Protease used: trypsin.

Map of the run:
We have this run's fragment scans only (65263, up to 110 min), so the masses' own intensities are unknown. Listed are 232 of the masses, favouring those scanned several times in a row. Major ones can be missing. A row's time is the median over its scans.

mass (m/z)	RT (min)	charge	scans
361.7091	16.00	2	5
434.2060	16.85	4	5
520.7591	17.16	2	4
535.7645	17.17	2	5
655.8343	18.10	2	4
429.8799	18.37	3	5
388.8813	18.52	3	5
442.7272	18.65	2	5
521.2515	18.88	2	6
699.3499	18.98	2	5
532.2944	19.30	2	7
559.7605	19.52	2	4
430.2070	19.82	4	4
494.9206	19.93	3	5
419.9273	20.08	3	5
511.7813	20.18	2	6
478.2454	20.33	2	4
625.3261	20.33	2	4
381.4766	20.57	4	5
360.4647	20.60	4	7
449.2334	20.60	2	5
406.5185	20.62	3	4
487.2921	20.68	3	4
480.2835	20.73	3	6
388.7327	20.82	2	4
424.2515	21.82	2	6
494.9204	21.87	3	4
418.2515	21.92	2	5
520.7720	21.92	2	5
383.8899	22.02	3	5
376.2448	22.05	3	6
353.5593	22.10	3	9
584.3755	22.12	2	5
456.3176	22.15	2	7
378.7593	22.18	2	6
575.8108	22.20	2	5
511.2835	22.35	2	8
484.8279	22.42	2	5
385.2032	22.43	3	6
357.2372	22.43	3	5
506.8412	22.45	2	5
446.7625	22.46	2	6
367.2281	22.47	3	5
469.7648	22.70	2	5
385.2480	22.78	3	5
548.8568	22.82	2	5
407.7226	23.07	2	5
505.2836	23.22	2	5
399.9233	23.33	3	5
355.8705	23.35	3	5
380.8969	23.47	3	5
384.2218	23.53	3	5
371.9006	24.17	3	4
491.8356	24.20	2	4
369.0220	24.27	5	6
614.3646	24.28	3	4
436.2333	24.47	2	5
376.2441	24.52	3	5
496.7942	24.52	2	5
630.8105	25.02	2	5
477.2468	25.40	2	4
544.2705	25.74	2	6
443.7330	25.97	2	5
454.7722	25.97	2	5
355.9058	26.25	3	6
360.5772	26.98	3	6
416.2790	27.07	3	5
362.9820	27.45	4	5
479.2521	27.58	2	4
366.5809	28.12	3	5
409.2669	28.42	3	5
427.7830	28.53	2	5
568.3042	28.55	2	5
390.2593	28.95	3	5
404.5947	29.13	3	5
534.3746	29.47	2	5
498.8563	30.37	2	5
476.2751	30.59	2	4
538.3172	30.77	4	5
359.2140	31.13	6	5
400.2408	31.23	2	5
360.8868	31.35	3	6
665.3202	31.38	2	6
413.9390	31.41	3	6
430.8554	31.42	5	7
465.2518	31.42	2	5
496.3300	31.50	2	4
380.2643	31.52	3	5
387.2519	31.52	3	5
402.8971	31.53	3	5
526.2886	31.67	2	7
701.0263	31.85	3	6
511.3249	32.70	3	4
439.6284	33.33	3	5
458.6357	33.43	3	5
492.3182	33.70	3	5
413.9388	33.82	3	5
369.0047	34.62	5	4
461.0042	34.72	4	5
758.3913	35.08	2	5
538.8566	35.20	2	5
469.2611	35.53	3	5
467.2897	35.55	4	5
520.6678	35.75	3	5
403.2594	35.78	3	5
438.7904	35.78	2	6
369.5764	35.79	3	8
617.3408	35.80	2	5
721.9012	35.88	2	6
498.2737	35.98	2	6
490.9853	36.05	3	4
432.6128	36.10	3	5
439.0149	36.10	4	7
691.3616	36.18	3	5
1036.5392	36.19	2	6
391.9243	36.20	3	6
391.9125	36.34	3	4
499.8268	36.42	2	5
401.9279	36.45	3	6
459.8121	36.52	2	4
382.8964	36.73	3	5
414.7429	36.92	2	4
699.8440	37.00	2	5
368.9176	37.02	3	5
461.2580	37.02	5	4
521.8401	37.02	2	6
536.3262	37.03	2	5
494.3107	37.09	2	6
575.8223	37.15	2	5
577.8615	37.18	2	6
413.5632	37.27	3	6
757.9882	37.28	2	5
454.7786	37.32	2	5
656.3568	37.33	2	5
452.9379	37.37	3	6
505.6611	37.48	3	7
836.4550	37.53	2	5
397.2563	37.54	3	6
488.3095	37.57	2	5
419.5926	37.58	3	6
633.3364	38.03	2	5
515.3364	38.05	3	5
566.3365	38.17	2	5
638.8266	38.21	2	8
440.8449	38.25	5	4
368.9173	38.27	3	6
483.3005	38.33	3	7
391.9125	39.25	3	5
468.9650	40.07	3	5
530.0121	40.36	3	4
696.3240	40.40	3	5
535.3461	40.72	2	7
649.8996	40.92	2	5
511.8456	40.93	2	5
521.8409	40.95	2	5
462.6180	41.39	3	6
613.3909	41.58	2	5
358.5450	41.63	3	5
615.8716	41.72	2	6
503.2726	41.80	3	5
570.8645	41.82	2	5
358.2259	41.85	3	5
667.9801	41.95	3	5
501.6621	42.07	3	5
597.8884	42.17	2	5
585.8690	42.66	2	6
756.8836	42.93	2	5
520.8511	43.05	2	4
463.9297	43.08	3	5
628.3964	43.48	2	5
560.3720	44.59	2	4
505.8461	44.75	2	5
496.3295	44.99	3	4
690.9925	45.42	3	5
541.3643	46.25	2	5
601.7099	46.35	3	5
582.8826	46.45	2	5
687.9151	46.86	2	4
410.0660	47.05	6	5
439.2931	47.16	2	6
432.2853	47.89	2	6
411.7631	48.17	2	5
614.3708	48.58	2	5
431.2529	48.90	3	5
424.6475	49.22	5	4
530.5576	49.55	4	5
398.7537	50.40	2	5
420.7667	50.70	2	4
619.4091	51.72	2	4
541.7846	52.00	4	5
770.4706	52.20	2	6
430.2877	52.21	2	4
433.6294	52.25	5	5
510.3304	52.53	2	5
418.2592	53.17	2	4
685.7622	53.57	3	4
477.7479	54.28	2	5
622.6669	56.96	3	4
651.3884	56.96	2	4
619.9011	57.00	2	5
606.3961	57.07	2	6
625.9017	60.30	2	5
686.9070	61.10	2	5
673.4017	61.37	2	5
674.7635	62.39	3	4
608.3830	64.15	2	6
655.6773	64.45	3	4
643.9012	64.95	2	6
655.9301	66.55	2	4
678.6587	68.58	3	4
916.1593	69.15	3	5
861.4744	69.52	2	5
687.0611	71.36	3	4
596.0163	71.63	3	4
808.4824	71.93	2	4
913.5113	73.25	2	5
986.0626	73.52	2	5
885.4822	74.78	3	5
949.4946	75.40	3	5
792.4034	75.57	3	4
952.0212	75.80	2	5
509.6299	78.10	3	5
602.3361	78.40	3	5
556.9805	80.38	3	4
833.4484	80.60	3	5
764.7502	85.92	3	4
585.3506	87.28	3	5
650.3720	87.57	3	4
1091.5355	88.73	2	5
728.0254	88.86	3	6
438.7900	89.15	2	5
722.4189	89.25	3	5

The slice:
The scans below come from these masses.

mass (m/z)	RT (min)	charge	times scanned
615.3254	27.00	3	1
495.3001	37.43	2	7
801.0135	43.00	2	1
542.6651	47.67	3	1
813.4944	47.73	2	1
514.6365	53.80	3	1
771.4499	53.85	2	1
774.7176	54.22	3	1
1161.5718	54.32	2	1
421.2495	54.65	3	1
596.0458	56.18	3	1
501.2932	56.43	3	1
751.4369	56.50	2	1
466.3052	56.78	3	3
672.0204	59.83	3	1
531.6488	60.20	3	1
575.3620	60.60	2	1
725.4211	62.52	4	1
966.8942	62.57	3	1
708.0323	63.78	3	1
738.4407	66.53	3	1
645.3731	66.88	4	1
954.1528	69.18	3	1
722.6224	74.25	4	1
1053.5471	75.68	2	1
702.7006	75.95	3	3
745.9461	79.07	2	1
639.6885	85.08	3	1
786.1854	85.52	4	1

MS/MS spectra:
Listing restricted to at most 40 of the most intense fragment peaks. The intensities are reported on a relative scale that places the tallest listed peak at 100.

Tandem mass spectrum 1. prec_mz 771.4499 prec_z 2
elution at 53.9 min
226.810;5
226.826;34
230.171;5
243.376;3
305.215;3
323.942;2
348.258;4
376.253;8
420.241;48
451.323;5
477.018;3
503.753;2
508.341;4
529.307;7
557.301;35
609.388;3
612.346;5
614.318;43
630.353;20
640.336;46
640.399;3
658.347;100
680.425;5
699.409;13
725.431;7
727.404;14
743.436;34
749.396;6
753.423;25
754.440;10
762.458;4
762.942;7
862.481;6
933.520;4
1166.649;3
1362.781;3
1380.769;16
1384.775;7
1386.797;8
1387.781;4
Peak assignments:
m/z 305.215: tag ion
m/z 348.258: a1
m/z 376.253: b1
m/z 451.323: y1
m/z 508.341: y2
m/z 609.388: y3
m/z 680.425: y4
m/z 749.396: b4
m/z 762.458: precursor-H2O++
m/z 762.942: precursor-NH3++
m/z 862.481: b5
m/z 933.520: b6
m/z 1166.649: y8
Proposed peptides:
#1 [+304.2071]-AMQNLATGK[+304.2071], good

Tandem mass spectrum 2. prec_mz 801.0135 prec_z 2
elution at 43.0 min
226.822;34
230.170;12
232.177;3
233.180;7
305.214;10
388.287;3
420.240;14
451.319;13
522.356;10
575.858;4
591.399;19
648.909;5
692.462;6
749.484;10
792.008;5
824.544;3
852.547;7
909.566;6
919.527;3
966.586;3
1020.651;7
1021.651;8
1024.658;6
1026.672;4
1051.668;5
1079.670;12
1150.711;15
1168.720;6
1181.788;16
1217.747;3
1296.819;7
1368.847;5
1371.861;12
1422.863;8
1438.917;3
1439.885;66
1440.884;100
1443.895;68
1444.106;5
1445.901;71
Peak assignments:
m/z 305.214: tag ion
m/z 420.240: b1
m/z 451.319: y1
m/z 522.356: y2
m/z 575.858: b6++
m/z 591.399: y6++
m/z 692.462: y4
m/z 749.484: y5
m/z 792.008: precursor-H2O++
m/z 824.544: a2
m/z 852.547: b2
m/z 909.566: b3
m/z 966.586: b4
m/z 1079.670: b5
m/z 1150.711: b6
m/z 1181.788: y6
Proposed peptides:
#1 [+304.2071]-DK[+304.2071]GGIAK[+304.2071], firm

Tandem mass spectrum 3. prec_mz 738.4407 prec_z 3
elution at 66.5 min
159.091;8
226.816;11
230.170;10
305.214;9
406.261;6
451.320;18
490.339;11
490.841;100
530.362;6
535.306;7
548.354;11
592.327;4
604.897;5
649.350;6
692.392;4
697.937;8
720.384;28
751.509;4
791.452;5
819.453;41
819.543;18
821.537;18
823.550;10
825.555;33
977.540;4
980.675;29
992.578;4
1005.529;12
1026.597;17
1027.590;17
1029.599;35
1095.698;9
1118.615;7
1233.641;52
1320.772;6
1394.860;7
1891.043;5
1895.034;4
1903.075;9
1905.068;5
Peak assignments:
m/z 159.091: W immonium
m/z 305.214: tag ion
m/z 406.261: b1
m/z 451.320: y1
m/z 490.841: y3++
m/z 530.362: internal-PK[+304.2071]
m/z 535.306: b2
m/z 548.354: y4++
m/z 592.327: b3
m/z 604.897: y5++
m/z 649.350: b4
m/z 692.392: a5
m/z 697.937: y6++
m/z 720.384: b5
m/z 819.453: b6
m/z 977.540: a7
m/z 980.675: y3
m/z 1005.529: b7
m/z 1095.698: y4
m/z 1118.615: b8
m/z 1233.641: b9
m/z 1394.860: y6
Proposed peptides:
#1 [+304.2071]-TEGGAVWLDPK[+304.2071]K[+304.2071], firm

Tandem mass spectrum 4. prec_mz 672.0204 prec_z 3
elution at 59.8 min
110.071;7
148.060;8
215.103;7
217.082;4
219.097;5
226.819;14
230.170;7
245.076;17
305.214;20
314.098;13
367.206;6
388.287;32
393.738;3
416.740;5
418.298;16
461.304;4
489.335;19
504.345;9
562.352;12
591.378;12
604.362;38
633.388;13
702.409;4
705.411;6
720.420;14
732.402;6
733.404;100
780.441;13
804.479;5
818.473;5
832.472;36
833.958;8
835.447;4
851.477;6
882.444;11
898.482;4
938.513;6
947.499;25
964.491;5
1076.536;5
Peak assignments:
m/z 148.060: y1
m/z 215.103: internal-VD
m/z 217.082: internal-ES
m/z 219.097: y2
m/z 245.076: internal-DE
m/z 305.214: tag ion
m/z 418.298: b1
m/z 489.335: b2
m/z 504.345: internal-AK[+304.2071]
m/z 562.352: internal-K[+304.2071]E
m/z 591.378: internal-SAK[+304.2071]
m/z 604.362: b3
m/z 633.388: internal-AK[+304.2071]E
m/z 705.411: a4
m/z 720.420: internal-ESAK[+304.2071]
m/z 733.404: b4
m/z 780.441: y4
m/z 804.479: a5
m/z 832.472: b5
m/z 833.958: b10++
m/z 851.477: y5
m/z 898.482: b11++
m/z 938.513: y6
m/z 947.499: b6
m/z 1076.536: b7
Proposed peptides:
#1 [+304.2071]-LADEVDESAK[+304.2071]EAE, firm

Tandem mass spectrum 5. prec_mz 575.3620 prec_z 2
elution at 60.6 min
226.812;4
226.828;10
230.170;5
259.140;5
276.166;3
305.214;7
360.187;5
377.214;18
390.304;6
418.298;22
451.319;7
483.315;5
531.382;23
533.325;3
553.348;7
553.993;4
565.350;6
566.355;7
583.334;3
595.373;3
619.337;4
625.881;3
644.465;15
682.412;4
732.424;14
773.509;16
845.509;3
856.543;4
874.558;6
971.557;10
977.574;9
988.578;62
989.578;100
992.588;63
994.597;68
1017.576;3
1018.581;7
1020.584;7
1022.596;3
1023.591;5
Peak assignments:
m/z 259.140: y2-NH3
m/z 276.166: y2
m/z 305.214: tag ion
m/z 360.187: y3-NH3
m/z 377.214: y3
m/z 390.304: a1
m/z 418.298: b1
m/z 531.382: b2
m/z 566.355: precursor-H2O++
m/z 619.337: y5
m/z 644.465: b3
m/z 732.424: y6
m/z 773.509: b4
m/z 856.543: b5-H2O
m/z 874.558: b5
Proposed peptides:
#1 [+304.2071]-IILETTR, firm

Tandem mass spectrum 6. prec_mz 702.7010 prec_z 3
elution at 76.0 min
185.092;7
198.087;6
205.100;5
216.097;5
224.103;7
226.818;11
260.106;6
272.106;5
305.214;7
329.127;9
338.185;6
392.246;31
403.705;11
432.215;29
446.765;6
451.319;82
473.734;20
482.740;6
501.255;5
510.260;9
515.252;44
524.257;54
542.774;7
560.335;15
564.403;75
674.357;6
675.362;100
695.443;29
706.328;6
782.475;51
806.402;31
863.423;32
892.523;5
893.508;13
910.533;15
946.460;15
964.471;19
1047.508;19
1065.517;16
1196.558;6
Peak assignments:
m/z 198.087: internal-QS-H2O
m/z 216.097: internal-QS
m/z 260.106: internal-MQ
m/z 305.214: tag ion
m/z 392.246: b1
m/z 446.765: y5-H2O++
m/z 451.319: y1
m/z 560.335: b3
m/z 564.403: y2
m/z 675.362: b4
m/z 695.443: y3
m/z 782.475: y4
m/z 806.402: b5
m/z 863.423: b6
m/z 892.523: y5-H2O
m/z 893.508: y5-NH3
m/z 910.533: y5
m/z 946.460: b7-H2O
m/z 964.471: b7
m/z 1047.508: b8-H2O
m/z 1065.517: b8
m/z 1196.558: b9
Proposed peptides:
#1 [+304.2071]-SPADMGTTMQSMLK[+304.2071], firm

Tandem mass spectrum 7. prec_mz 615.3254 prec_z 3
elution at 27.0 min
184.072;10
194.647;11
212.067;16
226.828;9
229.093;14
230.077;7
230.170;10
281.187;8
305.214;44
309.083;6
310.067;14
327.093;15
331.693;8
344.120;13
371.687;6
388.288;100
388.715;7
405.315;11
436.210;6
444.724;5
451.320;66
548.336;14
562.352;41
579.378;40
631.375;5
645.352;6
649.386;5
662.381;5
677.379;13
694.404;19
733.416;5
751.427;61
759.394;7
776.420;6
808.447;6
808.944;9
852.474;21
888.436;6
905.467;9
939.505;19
Peak assignments:
m/z 212.067: b2-NH3
m/z 229.093: b2
m/z 230.077: internal-ND
m/z 305.214: tag ion
m/z 327.093: b3-NH3
m/z 344.120: b3
m/z 388.715: b4++
m/z 444.724: b5-NH3++
m/z 451.320: y1
m/z 548.336: internal-DK[+304.2071]
m/z 562.352: y2-NH3
m/z 579.378: y2
m/z 631.375: internal-K[+304.2071]ES-H2O
m/z 649.386: internal-K[+304.2071]ES
m/z 662.381: internal-NDK[+304.2071]
m/z 677.379: y3-NH3
m/z 694.404: y3
m/z 733.416: y4-H2O
m/z 751.427: y4
m/z 759.394: b4-NH3
m/z 776.420: b4
m/z 808.447: y9++
m/z 808.944: y9++ M+1
m/z 852.474: y5
m/z 888.436: b5-NH3
m/z 905.467: b5
m/z 939.505: y6
Proposed peptides:
#1 NNDK[+304.2071]ESTGDQK[+304.2071], firm

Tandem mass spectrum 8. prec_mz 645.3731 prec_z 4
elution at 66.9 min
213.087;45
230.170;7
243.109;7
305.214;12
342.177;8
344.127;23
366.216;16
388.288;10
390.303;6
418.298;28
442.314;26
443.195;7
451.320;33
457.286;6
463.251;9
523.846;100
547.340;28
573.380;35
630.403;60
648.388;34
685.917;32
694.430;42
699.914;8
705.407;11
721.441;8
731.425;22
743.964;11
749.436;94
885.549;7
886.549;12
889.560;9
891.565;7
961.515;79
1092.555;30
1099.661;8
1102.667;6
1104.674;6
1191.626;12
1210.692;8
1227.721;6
Peak assignments:
m/z 213.087: internal-PD
m/z 243.109: internal-QN
m/z 305.214: tag ion
m/z 342.177: internal-VQN
m/z 344.127: internal-PDM
m/z 390.303: a1
m/z 418.298: b1
m/z 442.314: y2++
m/z 443.195: internal-PDMV
m/z 451.320: y1
m/z 523.846: y3++
m/z 547.340: b2
m/z 573.380: y4++
m/z 630.403: y5++
m/z 648.388: b3
m/z 685.917: y6-NH3++
m/z 694.430: y6++
m/z 721.441: a4
m/z 731.425: b4-H2O
m/z 743.964: y7++
m/z 749.436: b4
m/z 961.515: b6
m/z 1092.555: b7
m/z 1191.626: b8
Proposed peptides:
#1 [+304.2071]-IETTPDMVQNVYK[+304.2071]K[+304.2071], firm

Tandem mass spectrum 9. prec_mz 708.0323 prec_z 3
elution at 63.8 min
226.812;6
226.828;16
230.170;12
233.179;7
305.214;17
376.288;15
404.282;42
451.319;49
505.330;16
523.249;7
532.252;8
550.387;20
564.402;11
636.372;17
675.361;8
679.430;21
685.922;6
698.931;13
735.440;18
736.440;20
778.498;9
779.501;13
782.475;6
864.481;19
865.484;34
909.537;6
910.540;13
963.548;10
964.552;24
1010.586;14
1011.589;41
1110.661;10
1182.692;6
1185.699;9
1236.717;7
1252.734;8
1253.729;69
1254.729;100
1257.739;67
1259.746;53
Against scan 6, this peptide measures about 15.99 Da heavier. Shared peaks include that scan's b4, y1, y2, y4 and y5.
Peak assignments:
m/z 305.214: tag ion
m/z 451.319: y1
m/z 564.402: y2
m/z 675.361: b4
m/z 782.475: y4
m/z 910.540: y5
Proposed peptides:
#1 [+304.2071]-SPADM[+15.9949]GTTMQSMLK[+304.2071], tentative
#2 [+304.2071]-SPADMGTTM[+15.9949]QSMLK[+304.2071], speculative
The peaks do not settle the modification site.
Probable co-eluting peptide: [+304.2071]-VTMVEVK[+304.2071], charge 2, m/z 707.43; its peaks: b2 505.330, y2 550.387, b3 636.372, y3 679.430, b4 735.440, y4 778.498, b5 864.481, y5 909.537, b6 963.548, y6 1010.586

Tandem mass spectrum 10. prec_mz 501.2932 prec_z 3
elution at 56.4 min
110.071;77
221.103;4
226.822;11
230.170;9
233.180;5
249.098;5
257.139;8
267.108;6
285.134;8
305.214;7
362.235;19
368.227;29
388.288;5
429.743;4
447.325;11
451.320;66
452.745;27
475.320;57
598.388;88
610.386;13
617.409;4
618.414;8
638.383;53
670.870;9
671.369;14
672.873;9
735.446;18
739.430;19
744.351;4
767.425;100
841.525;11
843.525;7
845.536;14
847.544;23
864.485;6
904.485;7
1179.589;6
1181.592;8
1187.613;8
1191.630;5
Peak assignments:
m/z 110.071: H immonium
m/z 249.098: internal-EH-H2O
m/z 257.139: internal-HF-CO
m/z 267.108: internal-EH
m/z 285.134: internal-HF
m/z 305.214: tag ion
m/z 362.235: b1
m/z 368.227: y3++
m/z 447.325: a2
m/z 451.320: y1
m/z 452.745: b5++
m/z 475.320: b2
m/z 598.388: y2
m/z 610.386: a3
m/z 638.383: b3
m/z 735.446: y3
m/z 739.430: a4
m/z 767.425: b4
m/z 864.485: y4
m/z 904.485: b5
Proposed peptides:
#1 [+304.2071]-GLYEHFK[+304.2071], firm

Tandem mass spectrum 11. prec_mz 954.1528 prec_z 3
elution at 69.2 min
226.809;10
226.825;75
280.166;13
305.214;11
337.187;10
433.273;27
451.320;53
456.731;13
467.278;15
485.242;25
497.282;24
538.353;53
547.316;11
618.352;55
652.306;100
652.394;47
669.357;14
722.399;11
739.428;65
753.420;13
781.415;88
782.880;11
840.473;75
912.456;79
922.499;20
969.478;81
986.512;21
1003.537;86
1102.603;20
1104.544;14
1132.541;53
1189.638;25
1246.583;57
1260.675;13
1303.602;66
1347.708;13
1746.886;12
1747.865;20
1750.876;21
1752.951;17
Peak assignments:
m/z 305.214: tag ion
m/z 433.273: b1
m/z 451.320: y1
m/z 538.353: y2
m/z 547.316: b3
m/z 618.352: b4
m/z 652.394: y3
m/z 722.399: y4-NH3
m/z 739.428: y4
m/z 753.420: a5
m/z 781.415: b5
m/z 840.473: y5
m/z 912.456: b6
m/z 969.478: b7
m/z 986.512: y6-NH3
m/z 1003.537: y6
m/z 1102.603: y7
m/z 1104.544: a8
m/z 1132.541: b8
m/z 1189.638: y8
m/z 1246.583: b9
m/z 1260.675: y9
m/z 1303.602: b10
m/z 1347.708: y10
Proposed peptides:
#1 [+304.2071]-QGGAYMGYNGPLSASVYTSNSK[+304.2071], firm

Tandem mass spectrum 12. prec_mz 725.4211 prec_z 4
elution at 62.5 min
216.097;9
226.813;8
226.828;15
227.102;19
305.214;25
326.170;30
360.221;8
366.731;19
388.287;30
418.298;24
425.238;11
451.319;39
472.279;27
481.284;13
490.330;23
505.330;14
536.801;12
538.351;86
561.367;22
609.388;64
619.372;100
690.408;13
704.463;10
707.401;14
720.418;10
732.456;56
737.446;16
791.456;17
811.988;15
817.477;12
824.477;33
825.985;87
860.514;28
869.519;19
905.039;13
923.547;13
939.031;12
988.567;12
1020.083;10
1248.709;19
Peak assignments:
m/z 216.097: internal-SQ
m/z 227.102: internal-PE
m/z 305.214: tag ion
m/z 326.170: internal-PEV
m/z 360.221: y4-H2O++
m/z 418.298: b1
m/z 425.238: internal-PEVV
m/z 451.319: y1
m/z 490.330: internal-GK[+304.2071]
m/z 505.330: b2
m/z 538.351: y2
m/z 561.367: internal-AGK[+304.2071]
m/z 609.388: y3
m/z 619.372: b3
m/z 690.408: internal-EAGK[+304.2071]
m/z 704.463: a4
m/z 720.418: y4-NH3
m/z 732.456: b4
m/z 737.446: y4
m/z 817.477: b10-NH3++
m/z 824.477: y5
m/z 825.985: b10++
m/z 860.514: b5
m/z 869.519: y11++
m/z 905.039: y12++
m/z 923.547: y6
m/z 939.031: b12++
m/z 988.567: b13++
m/z 1020.083: y14++
m/z 1248.709: y9
Proposed peptides:
#1 [+304.2071]-LSNLQTEAGK[+304.2071]PEVVSQASK[+304.2071], firm

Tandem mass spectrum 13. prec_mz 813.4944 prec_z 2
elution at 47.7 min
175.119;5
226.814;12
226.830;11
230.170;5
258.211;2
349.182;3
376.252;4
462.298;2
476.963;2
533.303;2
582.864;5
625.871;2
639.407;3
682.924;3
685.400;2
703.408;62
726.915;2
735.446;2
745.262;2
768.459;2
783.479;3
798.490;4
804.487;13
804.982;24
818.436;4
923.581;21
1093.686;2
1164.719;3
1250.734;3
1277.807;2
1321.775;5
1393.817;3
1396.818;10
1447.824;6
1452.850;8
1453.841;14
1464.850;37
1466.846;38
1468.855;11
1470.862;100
Peak assignments:
m/z 175.119: y1
m/z 349.182: y3
m/z 376.252: b1
m/z 533.303: y5
m/z 582.864: b6++
m/z 625.871: y9++
m/z 639.407: b7++
m/z 682.924: b8++
m/z 685.400: y7-H2O
m/z 703.408: y7
m/z 804.487: precursor-H2O++
m/z 804.982: precursor-NH3++
m/z 818.436: y8
m/z 923.581: b3
m/z 1093.686: b5
m/z 1164.719: b6
m/z 1250.734: y9
m/z 1277.807: b7
Proposed peptides:
#1 [+304.2071]-AK[+304.2071]DGLALSSR, firm

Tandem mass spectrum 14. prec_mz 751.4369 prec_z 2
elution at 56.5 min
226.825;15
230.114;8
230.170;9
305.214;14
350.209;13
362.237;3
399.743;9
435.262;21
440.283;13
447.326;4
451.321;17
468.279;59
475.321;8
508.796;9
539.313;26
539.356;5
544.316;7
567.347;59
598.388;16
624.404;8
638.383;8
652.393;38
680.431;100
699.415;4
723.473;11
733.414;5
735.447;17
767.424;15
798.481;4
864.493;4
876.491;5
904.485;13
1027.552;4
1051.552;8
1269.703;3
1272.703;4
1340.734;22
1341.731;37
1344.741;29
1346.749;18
The same neutral mass as scan 10, in a different charge state and at about the same time. Shared peaks include scan 10's b2, b3, b4, b5, y1, y2, y3 and y4.
Peak assignments:
m/z 305.214: tag ion
m/z 362.237: b1
m/z 447.326: a2
m/z 451.321: y1
m/z 475.321: b2
m/z 598.388: y2
m/z 638.383: b3
m/z 735.447: y3
m/z 767.424: b4
m/z 864.493: y4
m/z 876.491: a5
m/z 904.485: b5
m/z 1027.552: y5
m/z 1051.552: b6
Proposed peptides:
#1 [+304.2071]-GLYEHFK[+304.2071], firm

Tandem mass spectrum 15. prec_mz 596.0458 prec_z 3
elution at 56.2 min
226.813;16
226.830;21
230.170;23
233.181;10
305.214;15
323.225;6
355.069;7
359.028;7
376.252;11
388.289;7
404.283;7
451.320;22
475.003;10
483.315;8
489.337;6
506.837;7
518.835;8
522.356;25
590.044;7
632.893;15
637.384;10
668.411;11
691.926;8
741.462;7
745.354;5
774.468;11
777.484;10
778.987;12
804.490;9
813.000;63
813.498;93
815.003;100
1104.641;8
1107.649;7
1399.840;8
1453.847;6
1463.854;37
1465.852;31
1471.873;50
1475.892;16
Peak assignments:
m/z 305.214: tag ion
m/z 404.283: b1
m/z 451.320: y1
m/z 483.315: b3++
m/z 518.835: b4++
m/z 522.356: y2
m/z 590.044: precursor-H2O+++
m/z 632.893: b6++
m/z 637.384: y3
m/z 668.411: b7++
m/z 691.926: y7++
Proposed peptides:
#1 [+304.2071]-VK[+304.2071]EALDAK[+304.2071], firm

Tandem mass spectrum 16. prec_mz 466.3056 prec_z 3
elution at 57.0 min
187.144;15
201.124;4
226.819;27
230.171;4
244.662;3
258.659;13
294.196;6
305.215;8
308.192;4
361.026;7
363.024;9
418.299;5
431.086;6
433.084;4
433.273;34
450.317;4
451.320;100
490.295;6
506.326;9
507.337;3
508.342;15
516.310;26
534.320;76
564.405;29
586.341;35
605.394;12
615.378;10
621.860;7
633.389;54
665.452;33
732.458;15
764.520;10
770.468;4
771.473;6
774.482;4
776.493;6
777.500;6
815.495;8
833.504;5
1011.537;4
Peak assignments:
m/z 201.124: internal-TV
m/z 305.215: tag ion
m/z 433.273: b1
m/z 451.320: y1
m/z 506.326: a2
m/z 516.310: b2-H2O
m/z 534.320: b2
m/z 564.405: y2
m/z 605.394: a3
m/z 615.378: b3-H2O
m/z 633.389: b3
m/z 665.452: y3
m/z 732.458: b4
m/z 764.520: y4
m/z 815.495: b5-H2O
m/z 833.504: b5
Proposed peptides:
#1 [+304.2071]-QTVVTIK[+304.2071], firm

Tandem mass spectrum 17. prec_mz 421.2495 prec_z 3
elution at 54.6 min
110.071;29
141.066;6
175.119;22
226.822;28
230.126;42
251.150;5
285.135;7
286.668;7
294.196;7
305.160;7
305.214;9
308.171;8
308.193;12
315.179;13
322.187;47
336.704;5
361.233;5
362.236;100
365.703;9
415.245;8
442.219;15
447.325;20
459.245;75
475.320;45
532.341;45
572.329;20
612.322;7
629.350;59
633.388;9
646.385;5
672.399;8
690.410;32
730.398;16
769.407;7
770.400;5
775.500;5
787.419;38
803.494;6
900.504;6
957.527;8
Peak assignments:
m/z 110.071: H immonium
m/z 175.119: y1
m/z 230.126: y3++
m/z 251.150: internal-LH
m/z 285.135: internal-HF
m/z 286.668: y4++
m/z 305.160: y2-NH3
m/z 305.214: tag ion
m/z 308.171: internal-GLH
m/z 315.179: y5++
m/z 322.187: y2
m/z 362.236: b1
m/z 365.703: y6++
m/z 415.245: precursor-H2O+++
m/z 442.219: y3-NH3
m/z 447.325: a2
m/z 459.245: y3
m/z 475.320: b2
m/z 532.341: b3
m/z 572.329: y4
m/z 612.322: y5-NH3
m/z 629.350: y5
m/z 633.388: b4
m/z 672.399: b5-H2O
m/z 690.410: b5
m/z 730.398: y6
m/z 769.407: y7-H2O
m/z 770.400: y7-NH3
m/z 775.500: a6
m/z 787.419: y7
m/z 803.494: b6
m/z 900.504: y8
Proposed peptides:
#1 [+304.2071]-GIGTGLHFR, firm

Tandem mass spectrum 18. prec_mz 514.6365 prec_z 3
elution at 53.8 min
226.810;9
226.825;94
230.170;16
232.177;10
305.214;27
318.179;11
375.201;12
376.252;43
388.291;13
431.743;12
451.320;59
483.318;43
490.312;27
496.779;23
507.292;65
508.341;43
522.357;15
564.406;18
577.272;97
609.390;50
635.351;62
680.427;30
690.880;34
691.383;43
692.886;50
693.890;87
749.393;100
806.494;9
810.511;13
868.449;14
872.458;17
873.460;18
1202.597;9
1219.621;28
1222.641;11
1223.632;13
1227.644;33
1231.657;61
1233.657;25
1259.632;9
Same neutral mass as scan 1, in a different charge state and at about the same time. The peaks in common include that scan's b1, b4, y1, y2, y3 and y4.
Peak assignments:
m/z 305.214: tag ion
m/z 376.252: b1
m/z 451.320: y1
m/z 507.292: b2
m/z 508.341: y2
m/z 609.390: y3
m/z 635.351: b3
m/z 680.427: y4
m/z 749.393: b4
Proposed peptides:
#1 [+304.2071]-AMQNLATGK[+304.2071], firm

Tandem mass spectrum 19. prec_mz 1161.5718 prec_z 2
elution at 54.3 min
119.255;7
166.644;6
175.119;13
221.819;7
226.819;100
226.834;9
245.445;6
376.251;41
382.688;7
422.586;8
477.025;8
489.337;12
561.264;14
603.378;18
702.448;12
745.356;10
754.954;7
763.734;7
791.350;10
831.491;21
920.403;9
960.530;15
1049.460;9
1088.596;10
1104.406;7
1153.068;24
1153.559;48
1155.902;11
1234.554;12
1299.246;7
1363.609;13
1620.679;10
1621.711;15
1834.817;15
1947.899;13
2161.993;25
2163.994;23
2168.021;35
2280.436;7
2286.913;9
Peak assignments:
m/z 175.119: y1
m/z 376.251: b1
m/z 489.337: b2
m/z 561.264: y4
m/z 603.378: b3
m/z 702.448: b4
m/z 791.350: y6
m/z 831.491: b5
m/z 920.403: y7
m/z 960.530: b6
m/z 1088.596: b7
m/z 1153.068: precursor-NH3++
m/z 1153.559: precursor-NH3++ M+1
m/z 1234.554: y10
m/z 1620.679: y13
Proposed peptides:
#1 [+304.2071]-ALNVEEQSVQETEQEER, firm

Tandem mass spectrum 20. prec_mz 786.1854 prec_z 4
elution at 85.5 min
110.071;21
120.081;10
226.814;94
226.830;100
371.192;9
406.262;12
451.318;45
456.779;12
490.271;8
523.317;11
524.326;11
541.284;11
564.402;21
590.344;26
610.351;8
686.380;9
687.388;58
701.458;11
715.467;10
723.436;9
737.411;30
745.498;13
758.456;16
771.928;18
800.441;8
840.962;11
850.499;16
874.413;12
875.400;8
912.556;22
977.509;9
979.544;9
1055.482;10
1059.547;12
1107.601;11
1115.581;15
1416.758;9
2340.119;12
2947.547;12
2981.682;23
Peak assignments:
m/z 110.071: H immonium
m/z 120.081: F immonium
m/z 371.192: internal-LEQ
m/z 451.318: y1
m/z 456.779: y5++
m/z 564.402: y2
m/z 590.344: b3
m/z 701.458: y3
m/z 737.411: b4
m/z 771.928: y10++
m/z 800.441: b11++
m/z 850.499: b5
m/z 912.556: y5
m/z 977.509: b14++
m/z 979.544: b6
m/z 1107.601: b7
m/z 1115.581: b16++
Proposed peptides:
#1 [+304.2071]-DGIFLEQLELHPEQYLPNHLK[+304.2071], firm

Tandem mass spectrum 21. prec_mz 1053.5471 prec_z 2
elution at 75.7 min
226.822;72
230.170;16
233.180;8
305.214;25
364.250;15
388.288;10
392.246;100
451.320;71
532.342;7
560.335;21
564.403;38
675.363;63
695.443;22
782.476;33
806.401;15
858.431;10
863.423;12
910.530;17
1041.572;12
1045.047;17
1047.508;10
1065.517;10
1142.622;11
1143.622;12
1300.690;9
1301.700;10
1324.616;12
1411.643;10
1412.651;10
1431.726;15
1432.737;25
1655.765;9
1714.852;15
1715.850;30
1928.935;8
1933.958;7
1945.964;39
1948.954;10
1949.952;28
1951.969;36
The same neutral mass as scan 6, in a different charge state and at about the same time. Recurring here: that scan's b5, b6, b8, y1, y2, y3, y4 and y5.
Peak assignments:
m/z 305.214: tag ion
m/z 364.250: a1
m/z 392.246: b1
m/z 451.320: y1
m/z 532.342: a3
m/z 560.335: b3
m/z 564.403: y2
m/z 675.363: b4
m/z 695.443: y3
m/z 782.476: y4
m/z 806.401: b5
m/z 863.423: b6
m/z 910.530: y5
m/z 1041.572: y6
m/z 1047.508: b8-H2O
m/z 1065.517: b8
m/z 1142.622: y7
m/z 1143.622: y7 M+1
m/z 1300.690: y9
m/z 1301.700: y9 M+1
m/z 1324.616: b10
m/z 1411.643: b11
m/z 1412.651: b11 M+1
m/z 1431.726: y10
m/z 1432.737: y10 M+1
m/z 1655.765: b13
m/z 1714.852: y13
m/z 1715.850: y13 M+1
Proposed peptides:
#1 [+304.2071]-SPADMGTTMQSMLK[+304.2071], firm

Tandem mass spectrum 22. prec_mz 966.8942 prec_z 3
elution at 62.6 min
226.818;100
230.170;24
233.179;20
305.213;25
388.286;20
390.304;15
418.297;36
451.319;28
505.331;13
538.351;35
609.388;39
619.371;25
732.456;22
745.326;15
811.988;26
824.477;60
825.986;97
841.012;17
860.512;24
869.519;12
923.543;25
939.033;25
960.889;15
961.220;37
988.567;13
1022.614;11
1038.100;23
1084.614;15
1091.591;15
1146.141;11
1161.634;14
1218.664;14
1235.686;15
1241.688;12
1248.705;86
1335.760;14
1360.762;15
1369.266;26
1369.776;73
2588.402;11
The same neutral mass as scan 12, at another charge and at about the same time. Shared peaks include that scan's b13++, y1, y2, y3, y5, y6, y9 and y11++.
Peak assignments:
m/z 305.213: tag ion
m/z 390.304: a1
m/z 418.297: b1
m/z 451.319: y1
m/z 505.331: b2
m/z 538.351: y2
m/z 609.388: y3
m/z 619.371: b3
m/z 732.456: b4
m/z 824.477: y5
m/z 825.986: b10++
m/z 841.012: y10++
m/z 860.512: b5
m/z 869.519: y11++
m/z 923.543: y6
m/z 939.033: b12++
m/z 960.889: precursor-H2O+++
m/z 961.220: precursor-NH3+++
m/z 988.567: b13++
m/z 1022.614: y7
m/z 1038.100: b14++
m/z 1161.634: b8
m/z 1218.664: b9
m/z 1248.705: y9
Proposed peptides:
#1 [+304.2071]-LSNLQTEAGK[+304.2071]PEVVSQASK[+304.2071], firm

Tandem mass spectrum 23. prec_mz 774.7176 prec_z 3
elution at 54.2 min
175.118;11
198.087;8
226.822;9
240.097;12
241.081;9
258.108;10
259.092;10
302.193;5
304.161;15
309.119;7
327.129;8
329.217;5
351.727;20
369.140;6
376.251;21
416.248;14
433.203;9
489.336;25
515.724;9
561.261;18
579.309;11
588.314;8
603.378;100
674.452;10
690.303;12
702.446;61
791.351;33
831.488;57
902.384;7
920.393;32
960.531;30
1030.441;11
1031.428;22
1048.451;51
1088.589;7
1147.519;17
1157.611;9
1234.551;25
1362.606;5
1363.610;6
Same neutral mass as scan 19, in a different charge state and at about the same time. Recurring here: that scan's b5, b6, b7, y1, y4, y6, y7 and y10.
Peak assignments:
m/z 175.118: y1
m/z 240.097: internal-EQ-H2O
m/z 241.081: internal-EE-H2O
m/z 258.108: internal-EQ
m/z 259.092: internal-EE
m/z 304.161: y2
m/z 376.251: b1
m/z 433.203: y3
m/z 489.336: b2
m/z 515.724: y8-H2O++
m/z 561.261: y4
m/z 603.378: b3
m/z 674.452: a4
m/z 690.303: y5
m/z 702.446: b4
m/z 791.351: y6
m/z 831.488: b5
m/z 902.384: y7-H2O
m/z 920.393: y7
m/z 960.531: b6
m/z 1030.441: y8-H2O
m/z 1031.428: y8-NH3
m/z 1048.451: y8
m/z 1088.589: b7
m/z 1147.519: y9
m/z 1157.611: b8-H2O
m/z 1234.551: y10
m/z 1362.606: y11
m/z 1363.610: y11 M+1
Proposed peptides:
#1 [+304.2071]-ALNVEEQSVQETEQEER, firm

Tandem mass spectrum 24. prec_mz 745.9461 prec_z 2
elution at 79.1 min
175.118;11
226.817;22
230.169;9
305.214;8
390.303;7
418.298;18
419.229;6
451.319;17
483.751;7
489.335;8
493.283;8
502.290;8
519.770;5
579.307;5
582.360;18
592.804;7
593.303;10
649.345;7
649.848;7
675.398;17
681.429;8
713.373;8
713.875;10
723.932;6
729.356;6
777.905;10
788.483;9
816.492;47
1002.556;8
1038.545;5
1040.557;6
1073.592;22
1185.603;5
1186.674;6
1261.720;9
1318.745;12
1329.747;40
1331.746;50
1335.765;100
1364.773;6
Peak assignments:
m/z 175.118: y1
m/z 305.214: tag ion
m/z 390.303: a1
m/z 418.298: b1
m/z 489.335: b2
m/z 675.398: b4
m/z 788.483: b5
m/z 816.492: y7
m/z 1002.556: y9
m/z 1073.592: y10
Proposed peptides:
#1 [+304.2071]-LAADLNTVLTR, firm

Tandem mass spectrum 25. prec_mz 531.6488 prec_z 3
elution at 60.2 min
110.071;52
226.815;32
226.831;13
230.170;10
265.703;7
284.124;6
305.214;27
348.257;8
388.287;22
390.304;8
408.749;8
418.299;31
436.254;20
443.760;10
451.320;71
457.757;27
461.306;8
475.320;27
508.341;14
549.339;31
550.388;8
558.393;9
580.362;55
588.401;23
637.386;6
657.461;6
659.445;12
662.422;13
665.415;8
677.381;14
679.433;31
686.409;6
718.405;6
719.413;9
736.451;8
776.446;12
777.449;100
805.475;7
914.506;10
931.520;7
Peak assignments:
m/z 110.071: H immonium
m/z 305.214: tag ion
m/z 408.749: y4++
m/z 436.254: b1
m/z 451.320: y1
m/z 457.757: b5++
m/z 549.339: b2
m/z 580.362: y2
m/z 662.422: b3
m/z 679.433: y3
m/z 777.449: b4
m/z 914.506: b5
m/z 931.520: y5
Proposed peptides:
#1 [+304.2071]-MLIDHVEK[+304.2071], firm

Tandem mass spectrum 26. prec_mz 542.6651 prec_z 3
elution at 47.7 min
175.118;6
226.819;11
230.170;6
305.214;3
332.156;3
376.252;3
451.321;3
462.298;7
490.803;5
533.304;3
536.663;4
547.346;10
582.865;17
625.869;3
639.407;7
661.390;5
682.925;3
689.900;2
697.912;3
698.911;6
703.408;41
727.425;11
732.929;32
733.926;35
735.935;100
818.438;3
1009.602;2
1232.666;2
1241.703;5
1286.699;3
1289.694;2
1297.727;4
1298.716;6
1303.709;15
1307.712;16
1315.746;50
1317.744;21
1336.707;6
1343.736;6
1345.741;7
The same neutral mass as scan 13, at another charge and at about the same time. The peaks in common include scan 13's b6++, b7++, b8++, y1, y5, y7, y8 and y9++.
Peak assignments:
m/z 175.118: y1
m/z 305.214: tag ion
m/z 332.156: y3-NH3
m/z 376.252: b1
m/z 462.298: b3++
m/z 490.803: b4++
m/z 533.304: y5
m/z 536.663: precursor-H2O+++
m/z 547.346: b5++
m/z 582.865: b6++
m/z 625.869: y9++
m/z 639.407: b7++
m/z 682.925: b8++
m/z 703.408: y7
m/z 818.438: y8
Proposed peptides:
#1 [+304.2071]-AK[+304.2071]DGLALSSR, firm

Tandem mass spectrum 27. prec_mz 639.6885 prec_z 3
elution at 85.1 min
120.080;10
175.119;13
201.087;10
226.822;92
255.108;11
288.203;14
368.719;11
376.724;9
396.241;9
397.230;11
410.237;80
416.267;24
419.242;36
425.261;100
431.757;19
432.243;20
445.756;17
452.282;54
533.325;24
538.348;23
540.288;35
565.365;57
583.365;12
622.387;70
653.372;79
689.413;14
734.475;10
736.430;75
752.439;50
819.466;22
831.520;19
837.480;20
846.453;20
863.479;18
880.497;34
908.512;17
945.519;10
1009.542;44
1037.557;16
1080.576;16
Peak assignments:
m/z 120.080: F immonium
m/z 175.119: y1
m/z 201.087: internal-AE
m/z 288.203: y2
m/z 376.724: y6++
m/z 425.261: y3
m/z 432.243: y7-NH3++
m/z 452.282: b1
m/z 540.288: y4
m/z 565.365: b2
m/z 622.387: b3
m/z 653.372: y5
m/z 736.430: b4
m/z 752.439: y6
m/z 819.466: b5-H2O
m/z 837.480: b5
m/z 863.479: y7-NH3
m/z 880.497: y7
m/z 908.512: b6
m/z 1009.542: y8
m/z 1037.557: b7
m/z 1080.576: y9
Proposed peptides:
#1 [+304.2071]-FLGNTAEQVIDHLR, firm

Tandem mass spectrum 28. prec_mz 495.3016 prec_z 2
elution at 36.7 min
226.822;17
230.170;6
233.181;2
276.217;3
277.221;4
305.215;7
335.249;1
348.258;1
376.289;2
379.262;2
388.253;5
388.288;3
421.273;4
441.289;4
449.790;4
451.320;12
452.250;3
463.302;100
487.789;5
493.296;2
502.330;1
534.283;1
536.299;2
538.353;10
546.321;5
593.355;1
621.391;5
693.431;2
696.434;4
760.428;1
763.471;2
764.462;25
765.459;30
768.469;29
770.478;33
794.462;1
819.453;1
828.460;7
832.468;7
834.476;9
Peak assignments: -
Proposed peptides: none found

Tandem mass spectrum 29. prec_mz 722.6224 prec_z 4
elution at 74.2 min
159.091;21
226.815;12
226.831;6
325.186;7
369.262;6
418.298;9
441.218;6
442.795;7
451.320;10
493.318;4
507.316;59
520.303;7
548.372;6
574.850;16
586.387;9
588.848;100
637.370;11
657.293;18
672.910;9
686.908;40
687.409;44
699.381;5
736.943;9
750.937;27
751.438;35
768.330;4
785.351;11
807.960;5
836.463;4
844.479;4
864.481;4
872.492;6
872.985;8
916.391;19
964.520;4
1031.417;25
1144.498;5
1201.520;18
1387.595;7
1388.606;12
Peak assignments:
m/z 159.091: W immonium
m/z 325.186: internal-PVQ
m/z 369.262: b1++
m/z 441.218: y3
m/z 442.795: b2++
m/z 507.316: b3++
m/z 588.848: b4++
m/z 637.370: b5++
m/z 657.293: y5
m/z 686.908: b6++
m/z 687.409: b6++ M+1
m/z 750.937: b7++
m/z 751.438: b7++ M+1
m/z 768.330: y6-NH3
m/z 785.351: y6
m/z 872.492: b9++
m/z 916.391: y7
m/z 1031.417: y8
m/z 1144.498: y9
m/z 1201.520: y10
m/z 1387.595: y11
m/z 1388.606: y11 M+1
Proposed peptides:
#1 [+304.2071]-K[+304.2071]FEYPVQWGIDMQSEHER, firm

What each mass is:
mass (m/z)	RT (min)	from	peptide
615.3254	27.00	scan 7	NNDK[+304.2071]ESTGDQK[+304.2071]
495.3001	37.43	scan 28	not assigned
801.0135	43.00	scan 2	[+304.2071]-DK[+304.2071]GGIAK[+304.2071]
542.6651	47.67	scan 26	[+304.2071]-AK[+304.2071]DGLALSSR
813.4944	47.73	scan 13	[+304.2071]-AK[+304.2071]DGLALSSR
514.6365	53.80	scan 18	[+304.2071]-AMQNLATGK[+304.2071]
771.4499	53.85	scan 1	[+304.2071]-AMQNLATGK[+304.2071]
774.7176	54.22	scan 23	[+304.2071]-ALNVEEQSVQETEQEER
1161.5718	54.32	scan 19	[+304.2071]-ALNVEEQSVQETEQEER
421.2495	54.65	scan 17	[+304.2071]-GIGTGLHFR
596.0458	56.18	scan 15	[+304.2071]-VK[+304.2071]EALDAK[+304.2071]
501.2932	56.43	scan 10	[+304.2071]-GLYEHFK[+304.2071]
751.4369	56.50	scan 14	[+304.2071]-GLYEHFK[+304.2071]
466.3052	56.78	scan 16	[+304.2071]-QTVVTIK[+304.2071]
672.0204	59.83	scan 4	[+304.2071]-LADEVDESAK[+304.2071]EAE
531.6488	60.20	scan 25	[+304.2071]-MLIDHVEK[+304.2071]
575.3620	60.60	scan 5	[+304.2071]-IILETTR
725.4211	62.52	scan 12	[+304.2071]-LSNLQTEAGK[+304.2071]PEVVSQASK[+304.2071]
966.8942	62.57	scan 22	[+304.2071]-LSNLQTEAGK[+304.2071]PEVVSQASK[+304.2071]
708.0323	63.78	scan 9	[+304.2071]-SPADM[+15.9949]GTTMQSMLK[+304.2071] (site uncertain)
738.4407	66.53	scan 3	[+304.2071]-TEGGAVWLDPK[+304.2071]K[+304.2071]
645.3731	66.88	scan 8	[+304.2071]-IETTPDMVQNVYK[+304.2071]K[+304.2071]
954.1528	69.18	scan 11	[+304.2071]-QGGAYMGYNGPLSASVYTSNSK[+304.2071]
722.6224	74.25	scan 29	[+304.2071]-K[+304.2071]FEYPVQWGIDMQSEHER
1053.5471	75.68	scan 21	[+304.2071]-SPADMGTTMQSMLK[+304.2071]
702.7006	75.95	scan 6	[+304.2071]-SPADMGTTMQSMLK[+304.2071]
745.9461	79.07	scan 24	[+304.2071]-LAADLNTVLTR
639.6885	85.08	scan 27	[+304.2071]-FLGNTAEQVIDHLR
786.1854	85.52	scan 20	[+304.2071]-DGIFLEQLELHPEQYLPNHLK[+304.2071]